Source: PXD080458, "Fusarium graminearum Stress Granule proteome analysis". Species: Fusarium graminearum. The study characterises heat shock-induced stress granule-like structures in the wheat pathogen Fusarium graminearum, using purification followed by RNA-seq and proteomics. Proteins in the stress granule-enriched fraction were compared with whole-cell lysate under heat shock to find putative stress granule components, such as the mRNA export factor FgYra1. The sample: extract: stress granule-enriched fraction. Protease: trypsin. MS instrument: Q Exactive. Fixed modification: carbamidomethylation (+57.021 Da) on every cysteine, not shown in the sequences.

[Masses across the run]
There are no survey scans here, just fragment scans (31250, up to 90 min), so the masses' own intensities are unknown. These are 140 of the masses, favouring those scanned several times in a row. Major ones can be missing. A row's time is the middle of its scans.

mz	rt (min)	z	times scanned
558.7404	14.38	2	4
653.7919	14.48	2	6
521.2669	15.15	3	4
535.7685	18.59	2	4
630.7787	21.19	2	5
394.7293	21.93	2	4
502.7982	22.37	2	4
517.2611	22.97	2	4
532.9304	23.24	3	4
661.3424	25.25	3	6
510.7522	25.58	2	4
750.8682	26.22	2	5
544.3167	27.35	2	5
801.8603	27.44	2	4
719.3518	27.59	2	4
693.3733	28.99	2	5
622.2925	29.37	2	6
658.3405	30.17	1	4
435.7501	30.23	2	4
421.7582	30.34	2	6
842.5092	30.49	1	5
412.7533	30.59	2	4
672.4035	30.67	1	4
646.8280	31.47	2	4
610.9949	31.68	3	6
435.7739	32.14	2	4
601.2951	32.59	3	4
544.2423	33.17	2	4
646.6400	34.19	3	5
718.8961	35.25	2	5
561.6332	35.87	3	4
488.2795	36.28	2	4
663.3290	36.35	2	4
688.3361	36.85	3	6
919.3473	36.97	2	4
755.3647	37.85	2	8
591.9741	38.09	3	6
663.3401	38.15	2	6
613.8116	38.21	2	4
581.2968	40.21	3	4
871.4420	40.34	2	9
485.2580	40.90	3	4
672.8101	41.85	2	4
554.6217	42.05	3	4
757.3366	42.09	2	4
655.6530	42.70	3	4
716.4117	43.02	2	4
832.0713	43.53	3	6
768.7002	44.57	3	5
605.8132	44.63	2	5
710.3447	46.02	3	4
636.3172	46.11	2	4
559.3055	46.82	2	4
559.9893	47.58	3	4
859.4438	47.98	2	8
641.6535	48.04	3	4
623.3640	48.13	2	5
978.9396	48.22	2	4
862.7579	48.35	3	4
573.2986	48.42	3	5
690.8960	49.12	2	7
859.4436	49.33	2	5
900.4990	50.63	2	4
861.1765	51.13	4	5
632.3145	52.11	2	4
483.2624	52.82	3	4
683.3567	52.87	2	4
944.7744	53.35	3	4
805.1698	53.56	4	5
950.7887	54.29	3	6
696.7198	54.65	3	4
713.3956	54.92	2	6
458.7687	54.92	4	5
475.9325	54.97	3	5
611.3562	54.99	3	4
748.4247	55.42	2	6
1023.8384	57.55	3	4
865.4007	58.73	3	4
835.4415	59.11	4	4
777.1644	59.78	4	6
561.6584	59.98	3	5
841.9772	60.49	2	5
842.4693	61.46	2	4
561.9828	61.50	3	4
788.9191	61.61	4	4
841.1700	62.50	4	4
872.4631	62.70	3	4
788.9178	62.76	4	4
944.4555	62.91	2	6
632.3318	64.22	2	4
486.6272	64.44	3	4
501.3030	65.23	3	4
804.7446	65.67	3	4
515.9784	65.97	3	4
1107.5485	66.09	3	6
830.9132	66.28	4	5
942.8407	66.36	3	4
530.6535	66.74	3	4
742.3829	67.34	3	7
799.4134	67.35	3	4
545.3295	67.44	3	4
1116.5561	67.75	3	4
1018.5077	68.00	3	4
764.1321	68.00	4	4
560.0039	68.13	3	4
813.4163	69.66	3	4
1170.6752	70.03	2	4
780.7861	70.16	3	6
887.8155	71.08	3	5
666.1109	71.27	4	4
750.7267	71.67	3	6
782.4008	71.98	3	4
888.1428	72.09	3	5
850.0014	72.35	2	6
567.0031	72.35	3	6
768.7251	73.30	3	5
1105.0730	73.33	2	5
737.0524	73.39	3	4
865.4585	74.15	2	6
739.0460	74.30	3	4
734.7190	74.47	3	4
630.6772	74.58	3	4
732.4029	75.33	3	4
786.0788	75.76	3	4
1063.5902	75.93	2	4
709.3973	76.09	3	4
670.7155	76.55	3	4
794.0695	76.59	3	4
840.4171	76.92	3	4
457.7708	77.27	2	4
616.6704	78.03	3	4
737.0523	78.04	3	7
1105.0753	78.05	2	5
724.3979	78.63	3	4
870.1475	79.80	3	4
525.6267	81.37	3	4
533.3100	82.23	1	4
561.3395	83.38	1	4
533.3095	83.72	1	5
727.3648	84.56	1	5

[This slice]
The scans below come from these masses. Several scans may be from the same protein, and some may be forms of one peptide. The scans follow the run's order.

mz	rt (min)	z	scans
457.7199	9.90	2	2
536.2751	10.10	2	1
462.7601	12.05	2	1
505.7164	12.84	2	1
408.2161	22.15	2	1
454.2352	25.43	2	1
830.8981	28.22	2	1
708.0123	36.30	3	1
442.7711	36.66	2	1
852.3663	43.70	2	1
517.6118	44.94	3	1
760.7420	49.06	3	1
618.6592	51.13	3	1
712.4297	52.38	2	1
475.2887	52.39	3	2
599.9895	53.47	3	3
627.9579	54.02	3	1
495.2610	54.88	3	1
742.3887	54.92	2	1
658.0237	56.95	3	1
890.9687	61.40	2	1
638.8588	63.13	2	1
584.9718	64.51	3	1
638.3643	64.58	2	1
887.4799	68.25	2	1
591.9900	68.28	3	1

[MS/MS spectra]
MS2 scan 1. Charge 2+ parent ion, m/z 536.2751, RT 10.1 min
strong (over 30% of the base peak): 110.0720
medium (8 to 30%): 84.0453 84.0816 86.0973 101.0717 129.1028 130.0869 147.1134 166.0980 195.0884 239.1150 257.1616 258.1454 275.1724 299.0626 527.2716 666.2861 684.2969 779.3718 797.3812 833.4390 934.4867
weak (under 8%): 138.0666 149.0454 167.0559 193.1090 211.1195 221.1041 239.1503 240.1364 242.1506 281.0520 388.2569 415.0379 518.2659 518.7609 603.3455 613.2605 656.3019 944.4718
Leading candidate: HTTESGALQK (confidence 99%)
From: Pre-rRNA-processing protein PNO1 (PNO1, Q4IN63, Gibberella zeae)
Explained peaks: y1 = 147.11, y2 = 275.17, y3 = 388.26, y6 = 603.35, y8 = 833.44, y9 = 934.49, b2 = 239.12, b6 = 613.26, b7 = 684.30, b8 = 797.38, y1-H2O = 129.10, y1-NH3 = 130.09, y2-H2O = 257.16, y2-NH3 = 258.15, b2-H2O = 221.10, b7-H2O = 666.29, b8-H2O = 779.37, a2 = 211.12, a7 = 656.30, p-H2O++ = 527.27, internal-LQ = 242.15, immonium E-H2O = 84.05, immonium K-NH3 = 84.08, immonium L/I = 86.10, immonium Q = 101.07, immonium H = 110.07

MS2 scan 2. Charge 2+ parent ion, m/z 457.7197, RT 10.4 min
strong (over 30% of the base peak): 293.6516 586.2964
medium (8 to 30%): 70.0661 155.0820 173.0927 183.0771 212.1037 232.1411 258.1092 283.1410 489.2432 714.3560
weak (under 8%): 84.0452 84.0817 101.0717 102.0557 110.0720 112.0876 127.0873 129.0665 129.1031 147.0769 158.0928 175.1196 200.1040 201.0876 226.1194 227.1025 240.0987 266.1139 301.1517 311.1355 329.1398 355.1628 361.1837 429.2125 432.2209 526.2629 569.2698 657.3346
Leading candidate: EAGAPGAEGR (confidence 99%)
From: Large ribosomal subunit protein uL30m (FUG_LOCUS356002, A0A2H3FLR4, Gibberella zeae)
Explained peaks: y1 = 175.12, y2 = 232.14, y3 = 361.18, y4 = 432.22, y5 = 489.24, y6 = 586.30, y6++ = 293.65, y7 = 657.33, y8 = 714.36, b2 = 201.09, b3 = 258.11, y1-NH3 = 158.09, y6-NH3 = 569.27, b2-H2O = 183.08, b3-H2O = 240.10, b4-H2O = 311.14, a1 = 102.06, a2 = 173.09, internal-AG-CO = 101.07, internal-PG-CO = 127.09, internal-AG = 129.07, internal-PG = 155.08, internal-AGA = 200.10, internal-GAP = 226.12, internal-GAPG = 283.14, internal-PGAE = 355.16, immonium P = 70.07, immonium E-H2O = 84.05, immonium R-NH3 = 112.09

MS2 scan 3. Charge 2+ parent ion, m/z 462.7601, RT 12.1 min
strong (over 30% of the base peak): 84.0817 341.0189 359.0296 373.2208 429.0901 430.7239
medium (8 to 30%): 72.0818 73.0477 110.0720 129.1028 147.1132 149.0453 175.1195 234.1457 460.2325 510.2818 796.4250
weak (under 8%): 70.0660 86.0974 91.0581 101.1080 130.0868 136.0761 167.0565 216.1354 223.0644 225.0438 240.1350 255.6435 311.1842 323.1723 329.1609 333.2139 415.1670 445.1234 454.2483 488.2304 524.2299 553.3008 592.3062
Leading candidate: KGSVGYVSK (confidence 90%)
From: Large ribosomal subunit protein uL30m (FUG_LOCUS356002, A0A2H3FLR4, Gibberella zeae)
Explained peaks: y1 = 147.11, y2 = 234.15, y3 = 333.21, y5 = 553.30, y8 = 796.43, b6 = 592.31, y1-H2O = 129.10, y1-NH3 = 130.09, y2-H2O = 216.14, a1 = 101.11, p-NH3++ = 454.25, immonium V = 72.08, immonium K-NH3 = 84.08, immonium Y = 136.08

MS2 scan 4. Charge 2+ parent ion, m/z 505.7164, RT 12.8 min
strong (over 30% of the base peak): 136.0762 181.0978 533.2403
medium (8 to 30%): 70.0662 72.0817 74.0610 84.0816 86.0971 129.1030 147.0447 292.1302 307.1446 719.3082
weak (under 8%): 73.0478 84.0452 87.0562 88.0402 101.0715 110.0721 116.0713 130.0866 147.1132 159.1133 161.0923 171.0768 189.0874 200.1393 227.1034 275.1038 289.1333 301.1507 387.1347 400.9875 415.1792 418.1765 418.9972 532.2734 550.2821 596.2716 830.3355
Leading candidate: YQADPECK (confidence 99%)
From: Large ribosomal subunit protein uL30m (FUG_LOCUS356002, A0A2H3FLR4, Gibberella zeae)
Explained peaks: y1 = 147.11, y2 = 307.14, y4 = 533.24, y6 = 719.31, b2 = 292.13, y1-H2O = 129.10, y1-NH3 = 130.09, y2-H2O = 289.13, y3-H2O = 418.18, y7-NH3 = 830.34, y7-H2O++ = 415.18, b2-NH3 = 275.10, internal-PE = 227.10, internal-PEC = 387.13, immonium P = 70.07, immonium E-H2O = 84.05, immonium K-NH3 = 84.08, immonium D = 88.04, immonium Q = 101.07, immonium Y = 136.08

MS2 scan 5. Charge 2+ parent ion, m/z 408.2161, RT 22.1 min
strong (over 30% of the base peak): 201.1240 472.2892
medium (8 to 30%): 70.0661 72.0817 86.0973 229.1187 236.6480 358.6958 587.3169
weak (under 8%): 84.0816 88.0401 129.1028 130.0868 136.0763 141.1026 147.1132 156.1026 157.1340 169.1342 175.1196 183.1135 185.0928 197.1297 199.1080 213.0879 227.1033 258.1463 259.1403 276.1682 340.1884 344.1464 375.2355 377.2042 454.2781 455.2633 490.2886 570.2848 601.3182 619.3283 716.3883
Leading candidate: DIDPVTR (confidence 99%)
From: Pre-rRNA-processing protein PNO1 (PNO1, Q4IN63, Gibberella zeae)
Explained peaks: y1 = 175.12, y2 = 276.17, y3 = 375.24, y4 = 472.29, y4++ = 236.65, y5 = 587.32, b2 = 229.12, b3 = 344.15, y2-NH3 = 259.14, y4-H2O = 454.28, y4-NH3 = 455.26, y5-NH3 = 570.28, a1 = 88.04, a2 = 201.12, internal-PV-CO = 169.13, internal-DP-CO = 185.09, internal-PV = 197.13, internal-DP = 213.09, immonium P = 70.07, immonium V = 72.08, immonium L/I = 86.10

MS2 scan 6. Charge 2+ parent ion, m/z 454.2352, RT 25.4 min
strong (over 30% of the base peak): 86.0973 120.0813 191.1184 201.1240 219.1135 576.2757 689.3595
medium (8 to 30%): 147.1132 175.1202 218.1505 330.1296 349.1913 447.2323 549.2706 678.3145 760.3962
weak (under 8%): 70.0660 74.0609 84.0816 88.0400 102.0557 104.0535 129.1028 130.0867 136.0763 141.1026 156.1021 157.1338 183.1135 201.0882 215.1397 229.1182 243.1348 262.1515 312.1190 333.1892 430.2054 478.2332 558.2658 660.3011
Leading candidate: FAIENASR (confidence 99%)
From: Pre-rRNA-processing protein PNO1 (PNO1, Q4IN63, Gibberella zeae)
Explained peaks: y1 = 175.12, y2 = 262.15, y3 = 333.19, y4 = 447.23, y5 = 576.28, y6 = 689.36, y7 = 760.40, b2 = 219.11, y4-NH3 = 430.21, a2 = 191.12, internal-IE-CO = 215.14, internal-IE = 243.13, immonium L/I = 86.10, immonium E = 102.06, immonium F = 120.08
Likely also present: DIEAEMAK, 2+, precursor 453.72. Ions: y1 = 147.11, y2 = 218.15, b2 = 229.12, y3 = 349.19, y4 = 478.23, y5 = 549.27, y6 = 678.31

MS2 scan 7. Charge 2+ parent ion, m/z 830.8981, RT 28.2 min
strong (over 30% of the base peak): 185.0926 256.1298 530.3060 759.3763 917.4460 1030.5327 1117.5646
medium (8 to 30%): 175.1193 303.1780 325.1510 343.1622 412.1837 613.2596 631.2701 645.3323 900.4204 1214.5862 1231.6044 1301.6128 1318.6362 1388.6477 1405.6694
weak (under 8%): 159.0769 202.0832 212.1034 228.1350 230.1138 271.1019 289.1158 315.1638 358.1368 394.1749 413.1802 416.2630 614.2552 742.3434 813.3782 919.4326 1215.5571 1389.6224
Leading candidate: [+42.0106]-AAASSNSLSANDNIQR (confidence 99%)
From: Large ribosomal subunit protein uL30m (FUG_LOCUS356002, A0A2H3FLR4, Gibberella zeae)
Explained peaks: y1 = 175.12, y2 = 303.18, y3 = 416.26, y4 = 530.31, y5 = 645.33, y6 = 759.38, y8 = 917.45, y9 = 1030.53, y10 = 1117.56, y11 = 1231.60, y12 = 1318.64, y13 = 1405.67, b2 = 185.09, b3 = 256.13, b4 = 343.16, b7 = 631.27, y6-NH3 = 742.34, y8-NH3 = 900.42, y11-NH3 = 1214.59, y12-NH3 = 1301.61, y13-NH3 = 1388.65, b4-H2O = 325.15, b5-H2O = 412.18, b7-H2O = 613.26, b9-H2O = 813.38, a3 = 228.14, internal-AS = 159.08, internal-SN = 202.08, internal-AAS-H2O = 212.10, internal-AAS = 230.11, internal-SSN-H2O = 271.10, internal-SSN = 289.12

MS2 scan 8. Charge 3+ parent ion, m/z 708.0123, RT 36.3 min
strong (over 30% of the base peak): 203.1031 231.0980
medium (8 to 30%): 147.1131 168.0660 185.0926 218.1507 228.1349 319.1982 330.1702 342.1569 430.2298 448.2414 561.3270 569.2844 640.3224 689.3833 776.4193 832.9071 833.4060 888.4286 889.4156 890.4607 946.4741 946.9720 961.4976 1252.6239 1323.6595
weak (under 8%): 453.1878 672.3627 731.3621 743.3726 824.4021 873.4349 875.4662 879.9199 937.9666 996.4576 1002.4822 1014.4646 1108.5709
Leading candidate: TEVQFGHAGSFANSQLETAK (confidence 99%)
From: Large ribosomal subunit protein uL30m (FUG_LOCUS356002, A0A2H3FLR4, Gibberella zeae)
Explained peaks: y1 = 147.11, y2 = 218.15, y3 = 319.20, y4 = 448.24, y5 = 561.33, y6 = 689.38, y7 = 776.42, y8 = 890.46, y9 = 961.50, y10 = 1108.57, y12 = 1252.62, y13 = 1323.66, y16++ = 832.91, y18++ = 946.47, b2 = 231.10, b3 = 330.17, b10 = 1014.46, y4-H2O = 430.23, y6-NH3 = 672.36, y8-NH3 = 873.43, y16-NH3++ = 824.40, y17-NH3++ = 888.43, y18-NH3++ = 937.97, y19-NH3++ = 1002.48, b10-H2O = 996.46, a2 = 203.10, internal-VQ = 228.13, internal-FGH = 342.16, y16++ M+1 = 833.41, y18++ M+1 = 946.97

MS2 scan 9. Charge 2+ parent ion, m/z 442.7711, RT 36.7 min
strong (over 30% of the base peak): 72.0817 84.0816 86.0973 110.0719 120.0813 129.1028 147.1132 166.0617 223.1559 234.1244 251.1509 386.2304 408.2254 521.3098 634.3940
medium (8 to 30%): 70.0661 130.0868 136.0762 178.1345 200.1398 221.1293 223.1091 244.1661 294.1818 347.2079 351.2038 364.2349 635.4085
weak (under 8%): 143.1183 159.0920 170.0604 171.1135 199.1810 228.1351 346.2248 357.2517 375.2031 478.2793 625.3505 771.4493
Leading candidate: IHILGGFK (confidence 99%)
From: Pre-rRNA-processing protein PNO1 (PNO1, Q4IN63, Gibberella zeae)
Explained peaks: y1 = 147.11, y2 = 294.18, y3 = 351.20, y4 = 408.23, y5 = 521.31, y6 = 634.39, y7 = 771.45, y7++ = 386.23, b2 = 251.15, b3 = 364.23, y1-H2O = 129.10, y1-NH3 = 130.09, b3-H2O = 346.22, a2 = 223.16, internal-LG-CO = 143.12, internal-LG = 171.11, internal-LGG = 228.14, internal-LGGF = 375.20, immonium K-NH3 = 84.08, immonium L/I = 86.10, immonium H = 110.07, immonium F = 120.08

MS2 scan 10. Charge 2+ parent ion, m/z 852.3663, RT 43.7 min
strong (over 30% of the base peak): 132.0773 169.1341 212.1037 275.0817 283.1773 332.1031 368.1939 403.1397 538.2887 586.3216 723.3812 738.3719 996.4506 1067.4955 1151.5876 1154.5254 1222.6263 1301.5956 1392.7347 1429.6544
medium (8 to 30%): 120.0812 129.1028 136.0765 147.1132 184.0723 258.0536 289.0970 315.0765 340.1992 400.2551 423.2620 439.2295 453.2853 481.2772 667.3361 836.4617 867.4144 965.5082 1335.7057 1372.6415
Leading candidate: NCGAFSAEEAEDYLK (confidence 99%)
From: Large ribosomal subunit protein uL30m (FUG_LOCUS356002, A0A2H3FLR4, Gibberella zeae)
Explained peaks: y1 = 147.11, y3 = 423.26, y4 = 538.29, y5 = 667.34, y6 = 738.37, y7 = 867.41, y8 = 996.45, y9 = 1067.50, y10 = 1154.53, y11 = 1301.60, y12 = 1372.64, y13 = 1429.65, b2 = 275.08, b3 = 332.10, b4 = 403.14, y1-H2O = 129.10, b2-NH3 = 258.05, b3-NH3 = 315.08, internal-CGA = 289.10, immonium F = 120.08, immonium Y = 136.08

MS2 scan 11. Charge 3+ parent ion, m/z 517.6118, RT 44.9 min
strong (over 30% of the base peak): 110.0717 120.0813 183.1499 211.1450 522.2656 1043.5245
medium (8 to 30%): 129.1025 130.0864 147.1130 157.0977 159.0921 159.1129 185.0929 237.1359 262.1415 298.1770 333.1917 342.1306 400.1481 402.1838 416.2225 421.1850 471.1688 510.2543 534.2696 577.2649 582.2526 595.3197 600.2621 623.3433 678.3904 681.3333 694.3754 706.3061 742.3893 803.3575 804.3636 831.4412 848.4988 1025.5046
Leading candidate: PLSPLPDHALFTDK (confidence 99%)
From: Large ribosomal subunit protein uL30m (FUG_LOCUS356002, A0A2H3FLR4, Gibberella zeae)
Explained peaks: y1 = 147.11, y2 = 262.14, y4 = 510.25, y5 = 623.34, y6 = 694.38, y7 = 831.44, y7++ = 416.22, y9 = 1043.52, y9++ = 522.27, b2 = 211.15, b3 = 298.18, y1-H2O = 129.10, y1-NH3 = 130.09, y9-H2O = 1025.50, a2 = 183.15, internal-SP-CO = 157.10, internal-SP = 185.09, internal-PDHA = 421.19, internal-PDHAL = 534.27, internal-PDHALF = 681.33, immonium H = 110.07, immonium F = 120.08

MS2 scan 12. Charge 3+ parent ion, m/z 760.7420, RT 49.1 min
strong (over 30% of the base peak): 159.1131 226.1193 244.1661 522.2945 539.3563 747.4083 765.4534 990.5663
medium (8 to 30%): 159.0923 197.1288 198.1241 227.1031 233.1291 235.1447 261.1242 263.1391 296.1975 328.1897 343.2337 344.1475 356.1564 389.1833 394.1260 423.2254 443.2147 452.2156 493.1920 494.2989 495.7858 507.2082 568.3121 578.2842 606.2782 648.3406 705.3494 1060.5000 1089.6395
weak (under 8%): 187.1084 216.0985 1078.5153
Leading candidate: VYDDLVSQGTIVPQPEPVVPK (confidence 99%)
From: Large ribosomal subunit protein uL30m (FUG_LOCUS356002, A0A2H3FLR4, Gibberella zeae)
Explained peaks: y2 = 244.17, y3 = 343.23, y5 = 539.36, y7 = 765.45, y9 = 990.57, y9++ = 495.79, y10 = 1089.64, b2 = 263.14, b4 = 493.19, b5 = 606.28, b6 = 705.35, b10 = 1078.52, b10-H2O = 1060.50, a2 = 235.14, a5 = 578.28, internal-VS-CO = 159.11, internal-VS = 187.11, internal-VP = 197.13, internal-PQ-CO = 198.12, internal-SQ = 216.10, internal-PQ = 226.12, internal-PE = 227.10, internal-PVV = 296.20, internal-DLV = 328.19, internal-DDL = 344.15, internal-YDD = 394.13, internal-PEPV = 423.23, internal-DDLV = 443.21, internal-PQPE = 452.22, internal-YDDL = 507.21, internal-PEPVV = 522.29, internal-PQPEPV = 648.34

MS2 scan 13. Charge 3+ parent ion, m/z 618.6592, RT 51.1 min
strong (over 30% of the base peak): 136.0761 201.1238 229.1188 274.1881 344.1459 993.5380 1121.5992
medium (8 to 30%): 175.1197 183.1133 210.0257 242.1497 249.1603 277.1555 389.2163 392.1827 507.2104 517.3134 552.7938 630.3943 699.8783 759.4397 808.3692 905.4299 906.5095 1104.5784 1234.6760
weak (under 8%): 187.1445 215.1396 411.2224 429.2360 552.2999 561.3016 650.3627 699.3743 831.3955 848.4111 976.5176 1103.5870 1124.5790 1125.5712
Leading candidate: LDDLYIQSFEIKDVR (confidence 99%)
From: Pre-rRNA-processing protein PNO1 (PNO1, Q4IN63, Gibberella zeae)
Explained peaks: y1 = 175.12, y2 = 274.19, y3 = 389.22, y4 = 517.31, y5 = 630.39, y6 = 759.44, y7 = 906.51, y8 = 993.54, y9 = 1121.60, y9++ = 561.30, y10 = 1234.68, y11++ = 699.37, b2 = 229.12, b3 = 344.15, y8-NH3 = 976.52, y9-H2O = 1103.59, y9-NH3 = 1104.58, y9-H2O++ = 552.30, y9-NH3++ = 552.79, a2 = 201.12, internal-IQ = 242.15, internal-LY-CO = 249.16, internal-LY = 277.16, internal-DLY = 392.18, internal-DDLY = 507.21, immonium Y = 136.08, y11++ M+1 = 699.88

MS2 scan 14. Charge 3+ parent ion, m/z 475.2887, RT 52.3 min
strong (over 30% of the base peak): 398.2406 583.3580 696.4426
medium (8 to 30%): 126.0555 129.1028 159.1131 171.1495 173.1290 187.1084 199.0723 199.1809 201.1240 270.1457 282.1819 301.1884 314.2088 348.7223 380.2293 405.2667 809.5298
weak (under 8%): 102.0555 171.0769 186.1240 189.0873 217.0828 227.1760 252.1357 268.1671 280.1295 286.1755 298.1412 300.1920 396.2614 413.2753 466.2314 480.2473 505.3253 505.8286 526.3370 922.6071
Leading candidate: ESVVSLILGKPPGK (confidence 99%)
From: Pre-rRNA-processing protein PNO1 (PNO1, Q4IN63, Gibberella zeae)
Explained peaks: y3 = 301.19, y4 = 398.24, y5 = 526.34, y6 = 583.36, y7 = 696.44, y7++ = 348.72, y8 = 809.53, y8++ = 405.27, y9 = 922.61, y10++ = 505.33, b2 = 217.08, y1-H2O = 129.10, y2-H2O = 186.12, y2-NH3 = 187.11, y4-H2O = 380.23, b2-H2O = 199.07, b3-H2O = 298.14, a1 = 102.06, a2 = 189.09, internal-SL-CO = 173.13, internal-LI-CO = 199.18, internal-SL = 201.12, internal-LI = 227.18, internal-PPG = 252.14, internal-SVV-H2O = 268.17, internal-VSL-H2O = 282.18, internal-SVV = 286.18, internal-VSL = 300.19, internal-SLI = 314.21, internal-LGKP = 396.26, internal-VSLI = 413.28

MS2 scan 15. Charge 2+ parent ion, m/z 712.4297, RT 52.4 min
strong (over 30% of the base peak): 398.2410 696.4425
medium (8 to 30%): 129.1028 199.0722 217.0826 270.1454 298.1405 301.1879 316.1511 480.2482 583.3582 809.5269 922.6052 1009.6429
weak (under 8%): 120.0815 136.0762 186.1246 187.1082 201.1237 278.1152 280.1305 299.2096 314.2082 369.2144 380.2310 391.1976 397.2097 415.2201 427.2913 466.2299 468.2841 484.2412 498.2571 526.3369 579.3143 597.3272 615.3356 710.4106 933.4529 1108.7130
Same neutral mass as scan 14, in a different charge state and at about the same time. Shared peaks include scan 14's b2, y3, y4, y5, y6, y7, y8 and y9.
Leading candidate: ESVVSLILGKPPGK (confidence 99%)
From: Pre-rRNA-processing protein PNO1 (PNO1, Q4IN63, Gibberella zeae)
Explained peaks: y3 = 301.19, y4 = 398.24, y5 = 526.34, y6 = 583.36, y7 = 696.44, y8 = 809.53, y9 = 922.61, y10 = 1009.64, y11 = 1108.71, b2 = 217.08, b3 = 316.15, b4 = 415.22, b6 = 615.34, y1-H2O = 129.10, y2-H2O = 186.12, y2-NH3 = 187.11, y4-H2O = 380.23, b2-H2O = 199.07, b3-H2O = 298.14, b4-H2O = 397.21, b5-H2O = 484.24, b6-H2O = 597.33, b7-H2O = 710.41, internal-SL = 201.12, internal-LGK = 299.21, internal-SLI = 314.21, internal-SLIL = 427.29

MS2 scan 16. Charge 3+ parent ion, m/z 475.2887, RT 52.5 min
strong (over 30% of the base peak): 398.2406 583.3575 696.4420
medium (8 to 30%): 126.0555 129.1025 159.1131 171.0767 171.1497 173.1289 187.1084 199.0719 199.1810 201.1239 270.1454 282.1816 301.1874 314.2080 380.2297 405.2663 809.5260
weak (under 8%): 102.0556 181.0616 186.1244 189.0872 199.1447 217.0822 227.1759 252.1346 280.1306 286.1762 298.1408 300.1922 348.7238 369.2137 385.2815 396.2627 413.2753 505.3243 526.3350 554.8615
The same precursor as scan 14 and at about the same time. Shared peaks include that scan's y4, y5, y6, y7, y7++, y8, y8++ and y10++.
Leading candidate: ESVVSLILGKPPGK (confidence 99%)
From: Pre-rRNA-processing protein PNO1 (PNO1, Q4IN63, Gibberella zeae)
Explained peaks: y3 = 301.19, y4 = 398.24, y5 = 526.34, y6 = 583.36, y7 = 696.44, y7++ = 348.72, y8 = 809.53, y8++ = 405.27, y10++ = 505.32, y11++ = 554.86, b2 = 217.08, y1-H2O = 129.10, y2-H2O = 186.12, y2-NH3 = 187.11, y4-H2O = 380.23, b2-H2O = 199.07, b3-H2O = 298.14, a1 = 102.06, a2 = 189.09, internal-VV-CO = 171.15, internal-SL-CO = 173.13, internal-VV = 199.14, internal-LI-CO = 199.18, internal-SL = 201.12, internal-LI = 227.18, internal-PPG = 252.13, internal-VSL-H2O = 282.18, internal-SVV = 286.18, internal-VSL = 300.19, internal-SLI = 314.21, internal-LGKP = 396.26, internal-VSLI = 413.28

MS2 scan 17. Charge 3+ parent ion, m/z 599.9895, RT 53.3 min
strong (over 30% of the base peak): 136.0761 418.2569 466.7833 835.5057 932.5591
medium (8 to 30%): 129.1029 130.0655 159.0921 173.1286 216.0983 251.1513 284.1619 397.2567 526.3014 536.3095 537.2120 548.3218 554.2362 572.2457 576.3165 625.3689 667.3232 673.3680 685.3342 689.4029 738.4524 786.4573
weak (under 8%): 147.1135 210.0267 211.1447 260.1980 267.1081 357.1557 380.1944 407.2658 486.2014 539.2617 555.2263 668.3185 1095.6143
Leading candidate: QSWTSIYPPLVEHLK (confidence 99%)
From: Pre-rRNA-processing protein PNO1 (PNO1, Q4IN63, Gibberella zeae)
Explained peaks: y1 = 147.11, y2 = 260.20, y3 = 397.26, y4 = 526.30, y5 = 625.37, y6 = 738.45, y7 = 835.51, y7++ = 418.26, y8 = 932.56, y8++ = 466.78, y9 = 1095.61, b2 = 216.10, y1-H2O = 129.10, b4-NH3 = 486.20, b5-H2O = 572.25, b6-H2O = 685.33, internal-PL = 211.14, internal-HL = 251.15, internal-EH = 267.11, internal-EHL = 380.19, internal-PPLV = 407.27, internal-PPLVE = 536.31, internal-PLVEH = 576.32, internal-PPLVEH = 673.37, internal-PLVEHL = 689.40, immonium Y = 136.08, immonium W = 159.09

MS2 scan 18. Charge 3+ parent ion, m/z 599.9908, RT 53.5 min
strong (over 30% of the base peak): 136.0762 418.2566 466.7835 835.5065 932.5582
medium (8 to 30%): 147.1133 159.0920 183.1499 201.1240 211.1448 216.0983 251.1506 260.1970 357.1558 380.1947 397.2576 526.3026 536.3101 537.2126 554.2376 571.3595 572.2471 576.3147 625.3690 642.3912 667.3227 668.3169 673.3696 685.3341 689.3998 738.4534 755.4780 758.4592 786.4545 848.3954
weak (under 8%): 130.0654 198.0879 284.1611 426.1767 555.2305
The same precursor as scan 17 and at about the same time. The peaks in common include that scan's y3, y4, y5, y6, y7, y7++, y8 and y8++.
Leading candidate: QSWTSIYPPLVEHLK (confidence 99%)
From: Pre-rRNA-processing protein PNO1 (PNO1, Q4IN63, Gibberella zeae)
Explained peaks: y1 = 147.11, y2 = 260.20, y3 = 397.26, y4 = 526.30, y5 = 625.37, y6 = 738.45, y7 = 835.51, y7++ = 418.26, y8 = 932.56, y8++ = 466.78, b2 = 216.10, b2-H2O = 198.09, b5-H2O = 572.25, b6-H2O = 685.33, b7-H2O = 848.40, internal-PL-CO = 183.15, internal-SI = 201.12, internal-PL = 211.14, internal-HL = 251.15, internal-EHL = 380.19, internal-PPLVE = 536.31, internal-PLVEH = 576.31, internal-PPLVEH = 673.37, internal-PLVEHL = 689.40, immonium Y = 136.08, immonium W = 159.09

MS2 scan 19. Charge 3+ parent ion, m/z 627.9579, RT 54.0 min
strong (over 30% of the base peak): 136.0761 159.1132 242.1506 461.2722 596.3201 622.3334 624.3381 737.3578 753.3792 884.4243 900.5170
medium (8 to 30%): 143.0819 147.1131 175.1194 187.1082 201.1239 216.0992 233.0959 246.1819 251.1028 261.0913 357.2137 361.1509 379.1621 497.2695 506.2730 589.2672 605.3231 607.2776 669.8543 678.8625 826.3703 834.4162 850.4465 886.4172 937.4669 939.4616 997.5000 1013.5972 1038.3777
Leading candidate: SVYSSTMELMEYSQVK (confidence 99%)
From: Large ribosomal subunit protein uL30m (FUG_LOCUS356002, A0A2H3FLR4, Gibberella zeae)
Explained peaks: y1 = 147.11, y2 = 246.18, y4 = 461.27, y5 = 624.34, y6 = 753.38, y7 = 884.42, y8 = 997.50, b2 = 187.11, y3-NH3 = 357.21, b6-H2O = 607.28, a2 = 159.11, internal-SQ = 216.10, internal-TM = 233.10, internal-YS = 251.10, internal-ME = 261.09, internal-YSQ-H2O = 361.15, internal-YSQ = 379.16, immonium Y = 136.08

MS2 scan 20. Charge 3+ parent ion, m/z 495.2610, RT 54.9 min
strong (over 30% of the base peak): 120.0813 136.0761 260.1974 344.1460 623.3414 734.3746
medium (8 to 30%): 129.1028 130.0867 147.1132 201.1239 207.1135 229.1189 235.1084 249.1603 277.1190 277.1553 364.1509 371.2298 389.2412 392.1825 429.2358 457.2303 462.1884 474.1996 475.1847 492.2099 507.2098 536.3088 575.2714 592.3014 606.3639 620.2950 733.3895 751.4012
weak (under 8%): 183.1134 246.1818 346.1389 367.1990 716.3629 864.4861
Relative to scan 13, the neutral mass is about 370.19 Da lighter. Recurring here: that scan's b2 and b3. Shifted by that mass: that scan's y4 to 147.11 (y1 here), y5 to 260.20 (y2 here), y6 to 389.24 (y3 here), y7 to 536.31 (y4 here), y8 to 623.34 (y5 here).
Leading candidate: LDDLYIQSFEIK (confidence 99%)
From: Pre-rRNA-processing protein PNO1 (PNO1, Q4IN63, Gibberella zeae)
Explained peaks: y1 = 147.11, y2 = 260.20, y3 = 389.24, y4 = 536.31, y5 = 623.34, y6 = 751.40, y7 = 864.49, b2 = 229.12, b3 = 344.15, b4 = 457.23, b5 = 620.30, y1-H2O = 129.10, y1-NH3 = 130.09, y3-H2O = 371.23, y6-NH3 = 734.37, y6-H2O++ = 367.20, a2 = 201.12, a4 = 429.24, a5 = 592.30, internal-SF-CO = 207.11, internal-SF = 235.11, internal-LY-CO = 249.16, internal-FE = 277.12, internal-LY = 277.16, internal-SFE-H2O = 346.14, internal-SFE = 364.15, internal-DLY = 392.18, internal-QSFE = 492.21, internal-DDLY = 507.21, immonium F = 120.08, immonium Y = 136.08

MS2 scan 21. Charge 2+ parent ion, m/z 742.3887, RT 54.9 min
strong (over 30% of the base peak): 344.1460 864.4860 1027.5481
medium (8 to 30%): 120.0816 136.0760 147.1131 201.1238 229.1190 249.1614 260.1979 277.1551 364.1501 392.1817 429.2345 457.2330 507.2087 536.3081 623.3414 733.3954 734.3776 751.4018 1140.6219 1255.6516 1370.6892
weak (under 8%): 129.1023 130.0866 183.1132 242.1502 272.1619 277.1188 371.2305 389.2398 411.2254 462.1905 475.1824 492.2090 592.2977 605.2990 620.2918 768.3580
The same neutral mass as scan 20, at another charge and at about the same time. The peaks in common include that scan's b5, y1, y2, y3, y4, y5, y6 and y7.
Leading candidate: LDDLYIQSFEIK (confidence 99%)
From: Pre-rRNA-processing protein PNO1 (PNO1, Q4IN63, Gibberella zeae)
Explained peaks: y1 = 147.11, y2 = 260.20, y3 = 389.24, y4 = 536.31, y5 = 623.34, y6 = 751.40, y7 = 864.49, y8 = 1027.55, y9 = 1140.62, y10 = 1255.65, y11 = 1370.69, b2 = 229.12, b3 = 344.15, b4 = 457.23, b5 = 620.29, y1-H2O = 129.10, y1-NH3 = 130.09, y3-H2O = 371.23, y6-NH3 = 734.38, a2 = 201.12, a4 = 429.23, a5 = 592.30, internal-IQ = 242.15, internal-LY-CO = 249.16, internal-FE = 277.12, internal-LY = 277.16, internal-SFE = 364.15, internal-DLY = 392.18, internal-QSFE = 492.21, internal-DDLY = 507.21, immonium F = 120.08, immonium Y = 136.08

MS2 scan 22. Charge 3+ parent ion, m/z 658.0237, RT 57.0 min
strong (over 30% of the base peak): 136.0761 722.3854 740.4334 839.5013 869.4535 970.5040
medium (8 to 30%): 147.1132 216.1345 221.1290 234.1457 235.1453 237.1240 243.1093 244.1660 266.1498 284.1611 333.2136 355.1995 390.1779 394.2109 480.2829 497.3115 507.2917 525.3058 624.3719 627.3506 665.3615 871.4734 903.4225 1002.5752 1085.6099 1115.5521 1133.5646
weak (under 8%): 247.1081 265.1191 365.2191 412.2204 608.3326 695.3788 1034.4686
Leading candidate: SKPSVAGIVYTFGGQFVSK (confidence 99%)
From: Large ribosomal subunit protein uL30m (FUG_LOCUS356002, A0A2H3FLR4, Gibberella zeae)
Explained peaks: y1 = 147.11, y2 = 234.15, y3 = 333.21, y4 = 480.28, y6 = 665.36, y7 = 722.39, y8 = 869.45, y9 = 970.50, y10 = 1133.56, b2 = 216.13, b7 = 627.35, b8 = 740.43, b9 = 839.50, y10-H2O = 1115.55, b11-H2O = 1085.61, internal-YT-CO = 237.12, internal-GGQ = 243.11, internal-YT-H2O = 247.11, internal-YT = 265.12, internal-PSV-H2O = 266.15, internal-PSV = 284.16, internal-PSVA = 355.20, internal-FGGQ = 390.18, internal-PSVAG = 412.22, internal-PSVAGI = 525.31, immonium Y = 136.08

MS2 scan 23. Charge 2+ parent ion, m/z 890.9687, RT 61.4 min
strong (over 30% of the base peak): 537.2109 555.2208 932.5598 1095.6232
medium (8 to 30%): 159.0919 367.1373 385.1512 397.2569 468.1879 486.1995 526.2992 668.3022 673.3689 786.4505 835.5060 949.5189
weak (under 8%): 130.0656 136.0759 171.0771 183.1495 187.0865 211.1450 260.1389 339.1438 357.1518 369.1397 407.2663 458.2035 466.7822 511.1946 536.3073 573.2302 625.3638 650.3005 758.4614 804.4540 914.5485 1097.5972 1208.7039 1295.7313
Compared with scan 17, the neutral mass is about 17.02 Da lighter. Shared peaks include that scan's y3, y4, y5, y7, y8, y8++ and y9.
Leading candidate: [-17.0265]-QSWTSIYPPLVEHLK (confidence 99%)
From: Pre-rRNA-processing protein PNO1 (PNO1, Q4IN63, Gibberella zeae)
Explained peaks: y3 = 397.26, y4 = 526.30, y5 = 625.36, y7 = 835.51, y8 = 932.56, y8++ = 466.78, y9 = 1095.62, y10 = 1208.70, y11 = 1295.73, b3 = 385.15, b4 = 486.20, b5 = 573.23, y8-H2O = 914.55, b3-H2O = 367.14, b4-H2O = 468.19, b5-H2O = 555.22, b6-H2O = 668.30, a2 = 171.08, a3 = 357.15, a4 = 458.20, internal-PL-CO = 183.15, internal-PL = 211.15, internal-PPLV = 407.27, internal-PPLVE = 536.31, internal-PPLVEH = 673.37, immonium Y = 136.08, immonium W = 159.09

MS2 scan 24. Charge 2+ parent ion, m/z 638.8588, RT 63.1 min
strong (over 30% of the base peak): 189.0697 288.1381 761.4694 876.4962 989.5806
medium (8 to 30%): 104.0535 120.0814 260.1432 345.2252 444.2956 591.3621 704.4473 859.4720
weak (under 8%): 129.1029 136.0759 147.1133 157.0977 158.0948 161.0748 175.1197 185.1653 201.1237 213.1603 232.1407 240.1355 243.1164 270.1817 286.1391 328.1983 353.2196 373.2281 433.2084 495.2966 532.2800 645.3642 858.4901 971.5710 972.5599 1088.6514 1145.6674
Leading candidate: MGVLN[+0.9840]GLFVLGR (confidence 99%)
From: Large ribosomal subunit protein uL30m (FUG_LOCUS356002, A0A2H3FLR4, Gibberella zeae)
Explained peaks: y1 = 175.12, y2 = 232.14, y3 = 345.23, y4 = 444.30, y5 = 591.36, y6 = 704.45, y7 = 761.47, y8 = 876.50, y9 = 989.58, y9++ = 495.30, y10 = 1088.65, y11 = 1145.67, b2 = 189.07, b3 = 288.14, y1-NH3 = 158.09, y3-NH3 = 328.20, y8-NH3 = 859.47, y9-NH3 = 972.56, a2 = 161.07, a3 = 260.14, internal-GV-CO = 129.10, internal-GV = 157.10, internal-VL-CO = 185.17, internal-VL = 213.16, internal-GVL = 270.18, internal-LN[+0.9840]G = 286.14, internal-N[+0.9840]GLF = 433.21, immonium M = 104.05, immonium F = 120.08

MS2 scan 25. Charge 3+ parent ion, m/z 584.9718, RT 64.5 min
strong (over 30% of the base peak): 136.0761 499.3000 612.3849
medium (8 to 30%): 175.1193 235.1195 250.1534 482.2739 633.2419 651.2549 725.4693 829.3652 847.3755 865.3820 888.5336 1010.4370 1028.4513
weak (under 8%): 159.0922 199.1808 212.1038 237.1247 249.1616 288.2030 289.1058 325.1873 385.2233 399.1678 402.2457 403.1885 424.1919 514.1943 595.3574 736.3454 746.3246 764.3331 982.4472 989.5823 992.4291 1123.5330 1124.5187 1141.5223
Leading candidate: HPWDDITYLLPNLR (confidence 99%)
From: Large ribosomal subunit protein uL30m (FUG_LOCUS356002, A0A2H3FLR4, Gibberella zeae)
Explained peaks: y1 = 175.12, y2 = 288.20, y3 = 402.25, y4 = 499.30, y4++ = 250.15, y5 = 612.38, y6 = 725.47, y7 = 888.53, y8 = 989.58, b2 = 235.12, b5 = 651.25, b6 = 764.33, b7 = 865.38, b8 = 1028.45, b9 = 1141.52, y3-NH3 = 385.22, y4-NH3 = 482.27, y5-NH3 = 595.36, b3-H2O = 403.19, b5-H2O = 633.24, b6-H2O = 746.32, b7-H2O = 847.38, b7-H2O++ = 424.19, b8-H2O = 1010.44, b9-H2O = 1123.53, a6 = 736.35, internal-PN = 212.10, internal-LPN = 325.19, internal-PWD = 399.17, internal-PWDD = 514.19, immonium Y = 136.08, immonium W = 159.09

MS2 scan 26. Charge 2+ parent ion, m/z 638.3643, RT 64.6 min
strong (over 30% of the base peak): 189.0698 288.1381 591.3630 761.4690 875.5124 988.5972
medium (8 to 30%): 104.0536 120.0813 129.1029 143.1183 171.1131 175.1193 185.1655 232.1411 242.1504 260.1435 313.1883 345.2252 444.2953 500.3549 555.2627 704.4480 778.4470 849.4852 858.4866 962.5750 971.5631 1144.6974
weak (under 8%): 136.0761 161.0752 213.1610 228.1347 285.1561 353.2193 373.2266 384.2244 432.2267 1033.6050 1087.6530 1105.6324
Relative to scan 24, this peptide measures about 0.99 Da lighter. Shared peaks include scan 24's b3, y1, y2, y3, y4, y5, y6 and y7. Shifted by that mass: scan 24's y8 to 875.51, y9 to 988.60, y11 to 1144.70.
Leading candidate: MGVLNGLFVLGR (confidence 99%)
From: Large ribosomal subunit protein uL30m (FUG_LOCUS356002, A0A2H3FLR4, Gibberella zeae)
Explained peaks: y1 = 175.12, y2 = 232.14, y3 = 345.23, y4 = 444.30, y5 = 591.36, y6 = 704.45, y7 = 761.47, y8 = 875.51, y9 = 988.60, y11 = 1144.70, b2 = 189.07, b3 = 288.14, y8-NH3 = 858.49, y9-NH3 = 971.56, b6-NH3 = 555.26, a2 = 161.08, a3 = 260.14, internal-GL-CO = 143.12, internal-GL = 171.11, internal-VL-CO = 185.17, internal-VL = 213.16, internal-LN = 228.13, internal-LNG = 285.16, internal-GVLN = 384.22, internal-NGLF = 432.23, immonium M = 104.05, immonium F = 120.08

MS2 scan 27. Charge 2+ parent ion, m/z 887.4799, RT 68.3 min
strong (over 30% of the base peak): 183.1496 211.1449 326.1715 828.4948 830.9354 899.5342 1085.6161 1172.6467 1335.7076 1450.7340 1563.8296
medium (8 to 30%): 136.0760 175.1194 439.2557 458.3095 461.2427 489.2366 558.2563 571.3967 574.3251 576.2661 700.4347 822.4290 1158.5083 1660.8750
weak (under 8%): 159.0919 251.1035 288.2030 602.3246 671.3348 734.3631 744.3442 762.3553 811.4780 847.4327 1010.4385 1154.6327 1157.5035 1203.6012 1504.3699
Leading candidate: IPLDYSWAQELGLIR (confidence 99%)
From: Large ribosomal subunit protein uL30m (FUG_LOCUS356002, A0A2H3FLR4, Gibberella zeae)
Explained peaks: y1 = 175.12, y2 = 288.20, y4 = 458.31, y5 = 571.40, y6 = 700.43, y7 = 828.49, y8 = 899.53, y9 = 1085.62, y10 = 1172.65, y11 = 1335.71, y12 = 1450.73, y13 = 1563.83, y14 = 1660.88, y14++ = 830.94, b2 = 211.14, b4 = 439.26, b5 = 602.32, y10-H2O = 1154.63, y14-NH3++ = 822.43, b6-H2O = 671.33, a2 = 183.15, a5 = 574.33, internal-YS = 251.10, internal-PLD = 326.17, internal-PLDY = 489.24, internal-PLDYS = 576.27, immonium Y = 136.08, immonium W = 159.09

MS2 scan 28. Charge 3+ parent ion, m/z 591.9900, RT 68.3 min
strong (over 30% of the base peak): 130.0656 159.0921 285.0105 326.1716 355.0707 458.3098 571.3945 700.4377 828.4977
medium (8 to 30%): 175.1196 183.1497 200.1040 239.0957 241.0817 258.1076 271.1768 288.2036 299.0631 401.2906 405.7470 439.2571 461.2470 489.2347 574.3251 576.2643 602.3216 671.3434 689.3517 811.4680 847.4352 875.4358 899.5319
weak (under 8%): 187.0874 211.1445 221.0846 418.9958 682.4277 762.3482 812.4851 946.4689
The same neutral mass as scan 27, at another charge and at about the same time. Recurring here: that scan's b5, y1, y2, y4, y5, y6, y7 and y8.
Leading candidate: IPLDYSWAQELGLIR (confidence 99%)
From: Large ribosomal subunit protein uL30m (FUG_LOCUS356002, A0A2H3FLR4, Gibberella zeae)
Explained peaks: y1 = 175.12, y2 = 288.20, y3 = 401.29, y4 = 458.31, y5 = 571.39, y6 = 700.44, y7 = 828.50, y8 = 899.53, b2 = 211.14, b4 = 439.26, b5 = 602.32, b6 = 689.35, b7 = 875.44, b8 = 946.47, y2-NH3 = 271.18, y6-H2O = 682.43, y7-NH3 = 811.47, y7-H2O++ = 405.75, b6-H2O = 671.34, a2 = 183.15, a5 = 574.33, a7 = 847.44, internal-AQ = 200.10, internal-QE = 258.11, internal-PLD = 326.17, internal-PLDY = 489.23, internal-PLDYS = 576.26, internal-PLDYSW = 762.35, immonium W = 159.09

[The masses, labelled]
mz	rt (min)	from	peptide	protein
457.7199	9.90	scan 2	EAGAPGAEGR	Large ribosomal subunit protein uL30m (A0A2H3FLR4)
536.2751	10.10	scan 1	HTTESGALQK	PNO1
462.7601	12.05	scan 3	KGSVGYVSK	Large ribosomal subunit protein uL30m (A0A2H3FLR4)
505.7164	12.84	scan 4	YQADPECK	Large ribosomal subunit protein uL30m (A0A2H3FLR4)
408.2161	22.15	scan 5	DIDPVTR	PNO1
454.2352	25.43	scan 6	FAIENASR	PNO1
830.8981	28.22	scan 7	[+42.0106]-AAASSNSLSANDNIQR	Large ribosomal subunit protein uL30m (A0A2H3FLR4)
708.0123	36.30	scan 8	TEVQFGHAGSFANSQLETAK	Large ribosomal subunit protein uL30m (A0A2H3FLR4)
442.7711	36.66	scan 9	IHILGGFK	PNO1
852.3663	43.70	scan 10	NCGAFSAEEAEDYLK	Large ribosomal subunit protein uL30m (A0A2H3FLR4)
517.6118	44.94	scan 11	PLSPLPDHALFTDK	Large ribosomal subunit protein uL30m (A0A2H3FLR4)
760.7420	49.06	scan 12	VYDDLVSQGTIVPQPEPVVPK	Large ribosomal subunit protein uL30m (A0A2H3FLR4)
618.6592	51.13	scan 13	LDDLYIQSFEIKDVR	PNO1
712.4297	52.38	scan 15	ESVVSLILGKPPGK	PNO1
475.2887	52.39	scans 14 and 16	ESVVSLILGKPPGK	PNO1
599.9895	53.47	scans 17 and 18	QSWTSIYPPLVEHLK	PNO1
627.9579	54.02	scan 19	SVYSSTMELMEYSQVK	Large ribosomal subunit protein uL30m (A0A2H3FLR4)
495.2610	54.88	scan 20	LDDLYIQSFEIK	PNO1
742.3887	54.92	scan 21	LDDLYIQSFEIK	PNO1
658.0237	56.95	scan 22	SKPSVAGIVYTFGGQFVSK	Large ribosomal subunit protein uL30m (A0A2H3FLR4)
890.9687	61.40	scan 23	[-17.0265]-QSWTSIYPPLVEHLK	PNO1
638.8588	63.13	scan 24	MGVLN[+0.9840]GLFVLGR	Large ribosomal subunit protein uL30m (A0A2H3FLR4)
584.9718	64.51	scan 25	HPWDDITYLLPNLR	Large ribosomal subunit protein uL30m (A0A2H3FLR4)
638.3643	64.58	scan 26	MGVLNGLFVLGR	Large ribosomal subunit protein uL30m (A0A2H3FLR4)
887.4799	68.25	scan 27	IPLDYSWAQELGLIR	Large ribosomal subunit protein uL30m (A0A2H3FLR4)
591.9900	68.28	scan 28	IPLDYSWAQELGLIR	Large ribosomal subunit protein uL30m (A0A2H3FLR4)

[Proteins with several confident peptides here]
- Scans 1, 5, 6, 9, 13, 14, 15, 16, 17, 18, 20, 21 and 23: 8 peptides of Pre-rRNA-processing protein PNO1 (PNO1, Q4IN63, Gibberella zeae). These scans cover residues 69-75, 93-107, 126-135, 158-172, 195-202, 212-219 and 226-239 of its 255 residues.
- Scans 2, 3, 4, 7, 8, 10, 11, 12, 19, 22, 24, 25, 26, 27 and 28: 13 peptides of Large ribosomal subunit protein uL30m (FUG_LOCUS356002, A0A2H3FLR4, Gibberella zeae). These scans cover residues 2-17, 24-37, 63-81, 118-133, 195-203, 245-252, 295-314, 341-376, 580-606 and 627-650 of its 763 residues.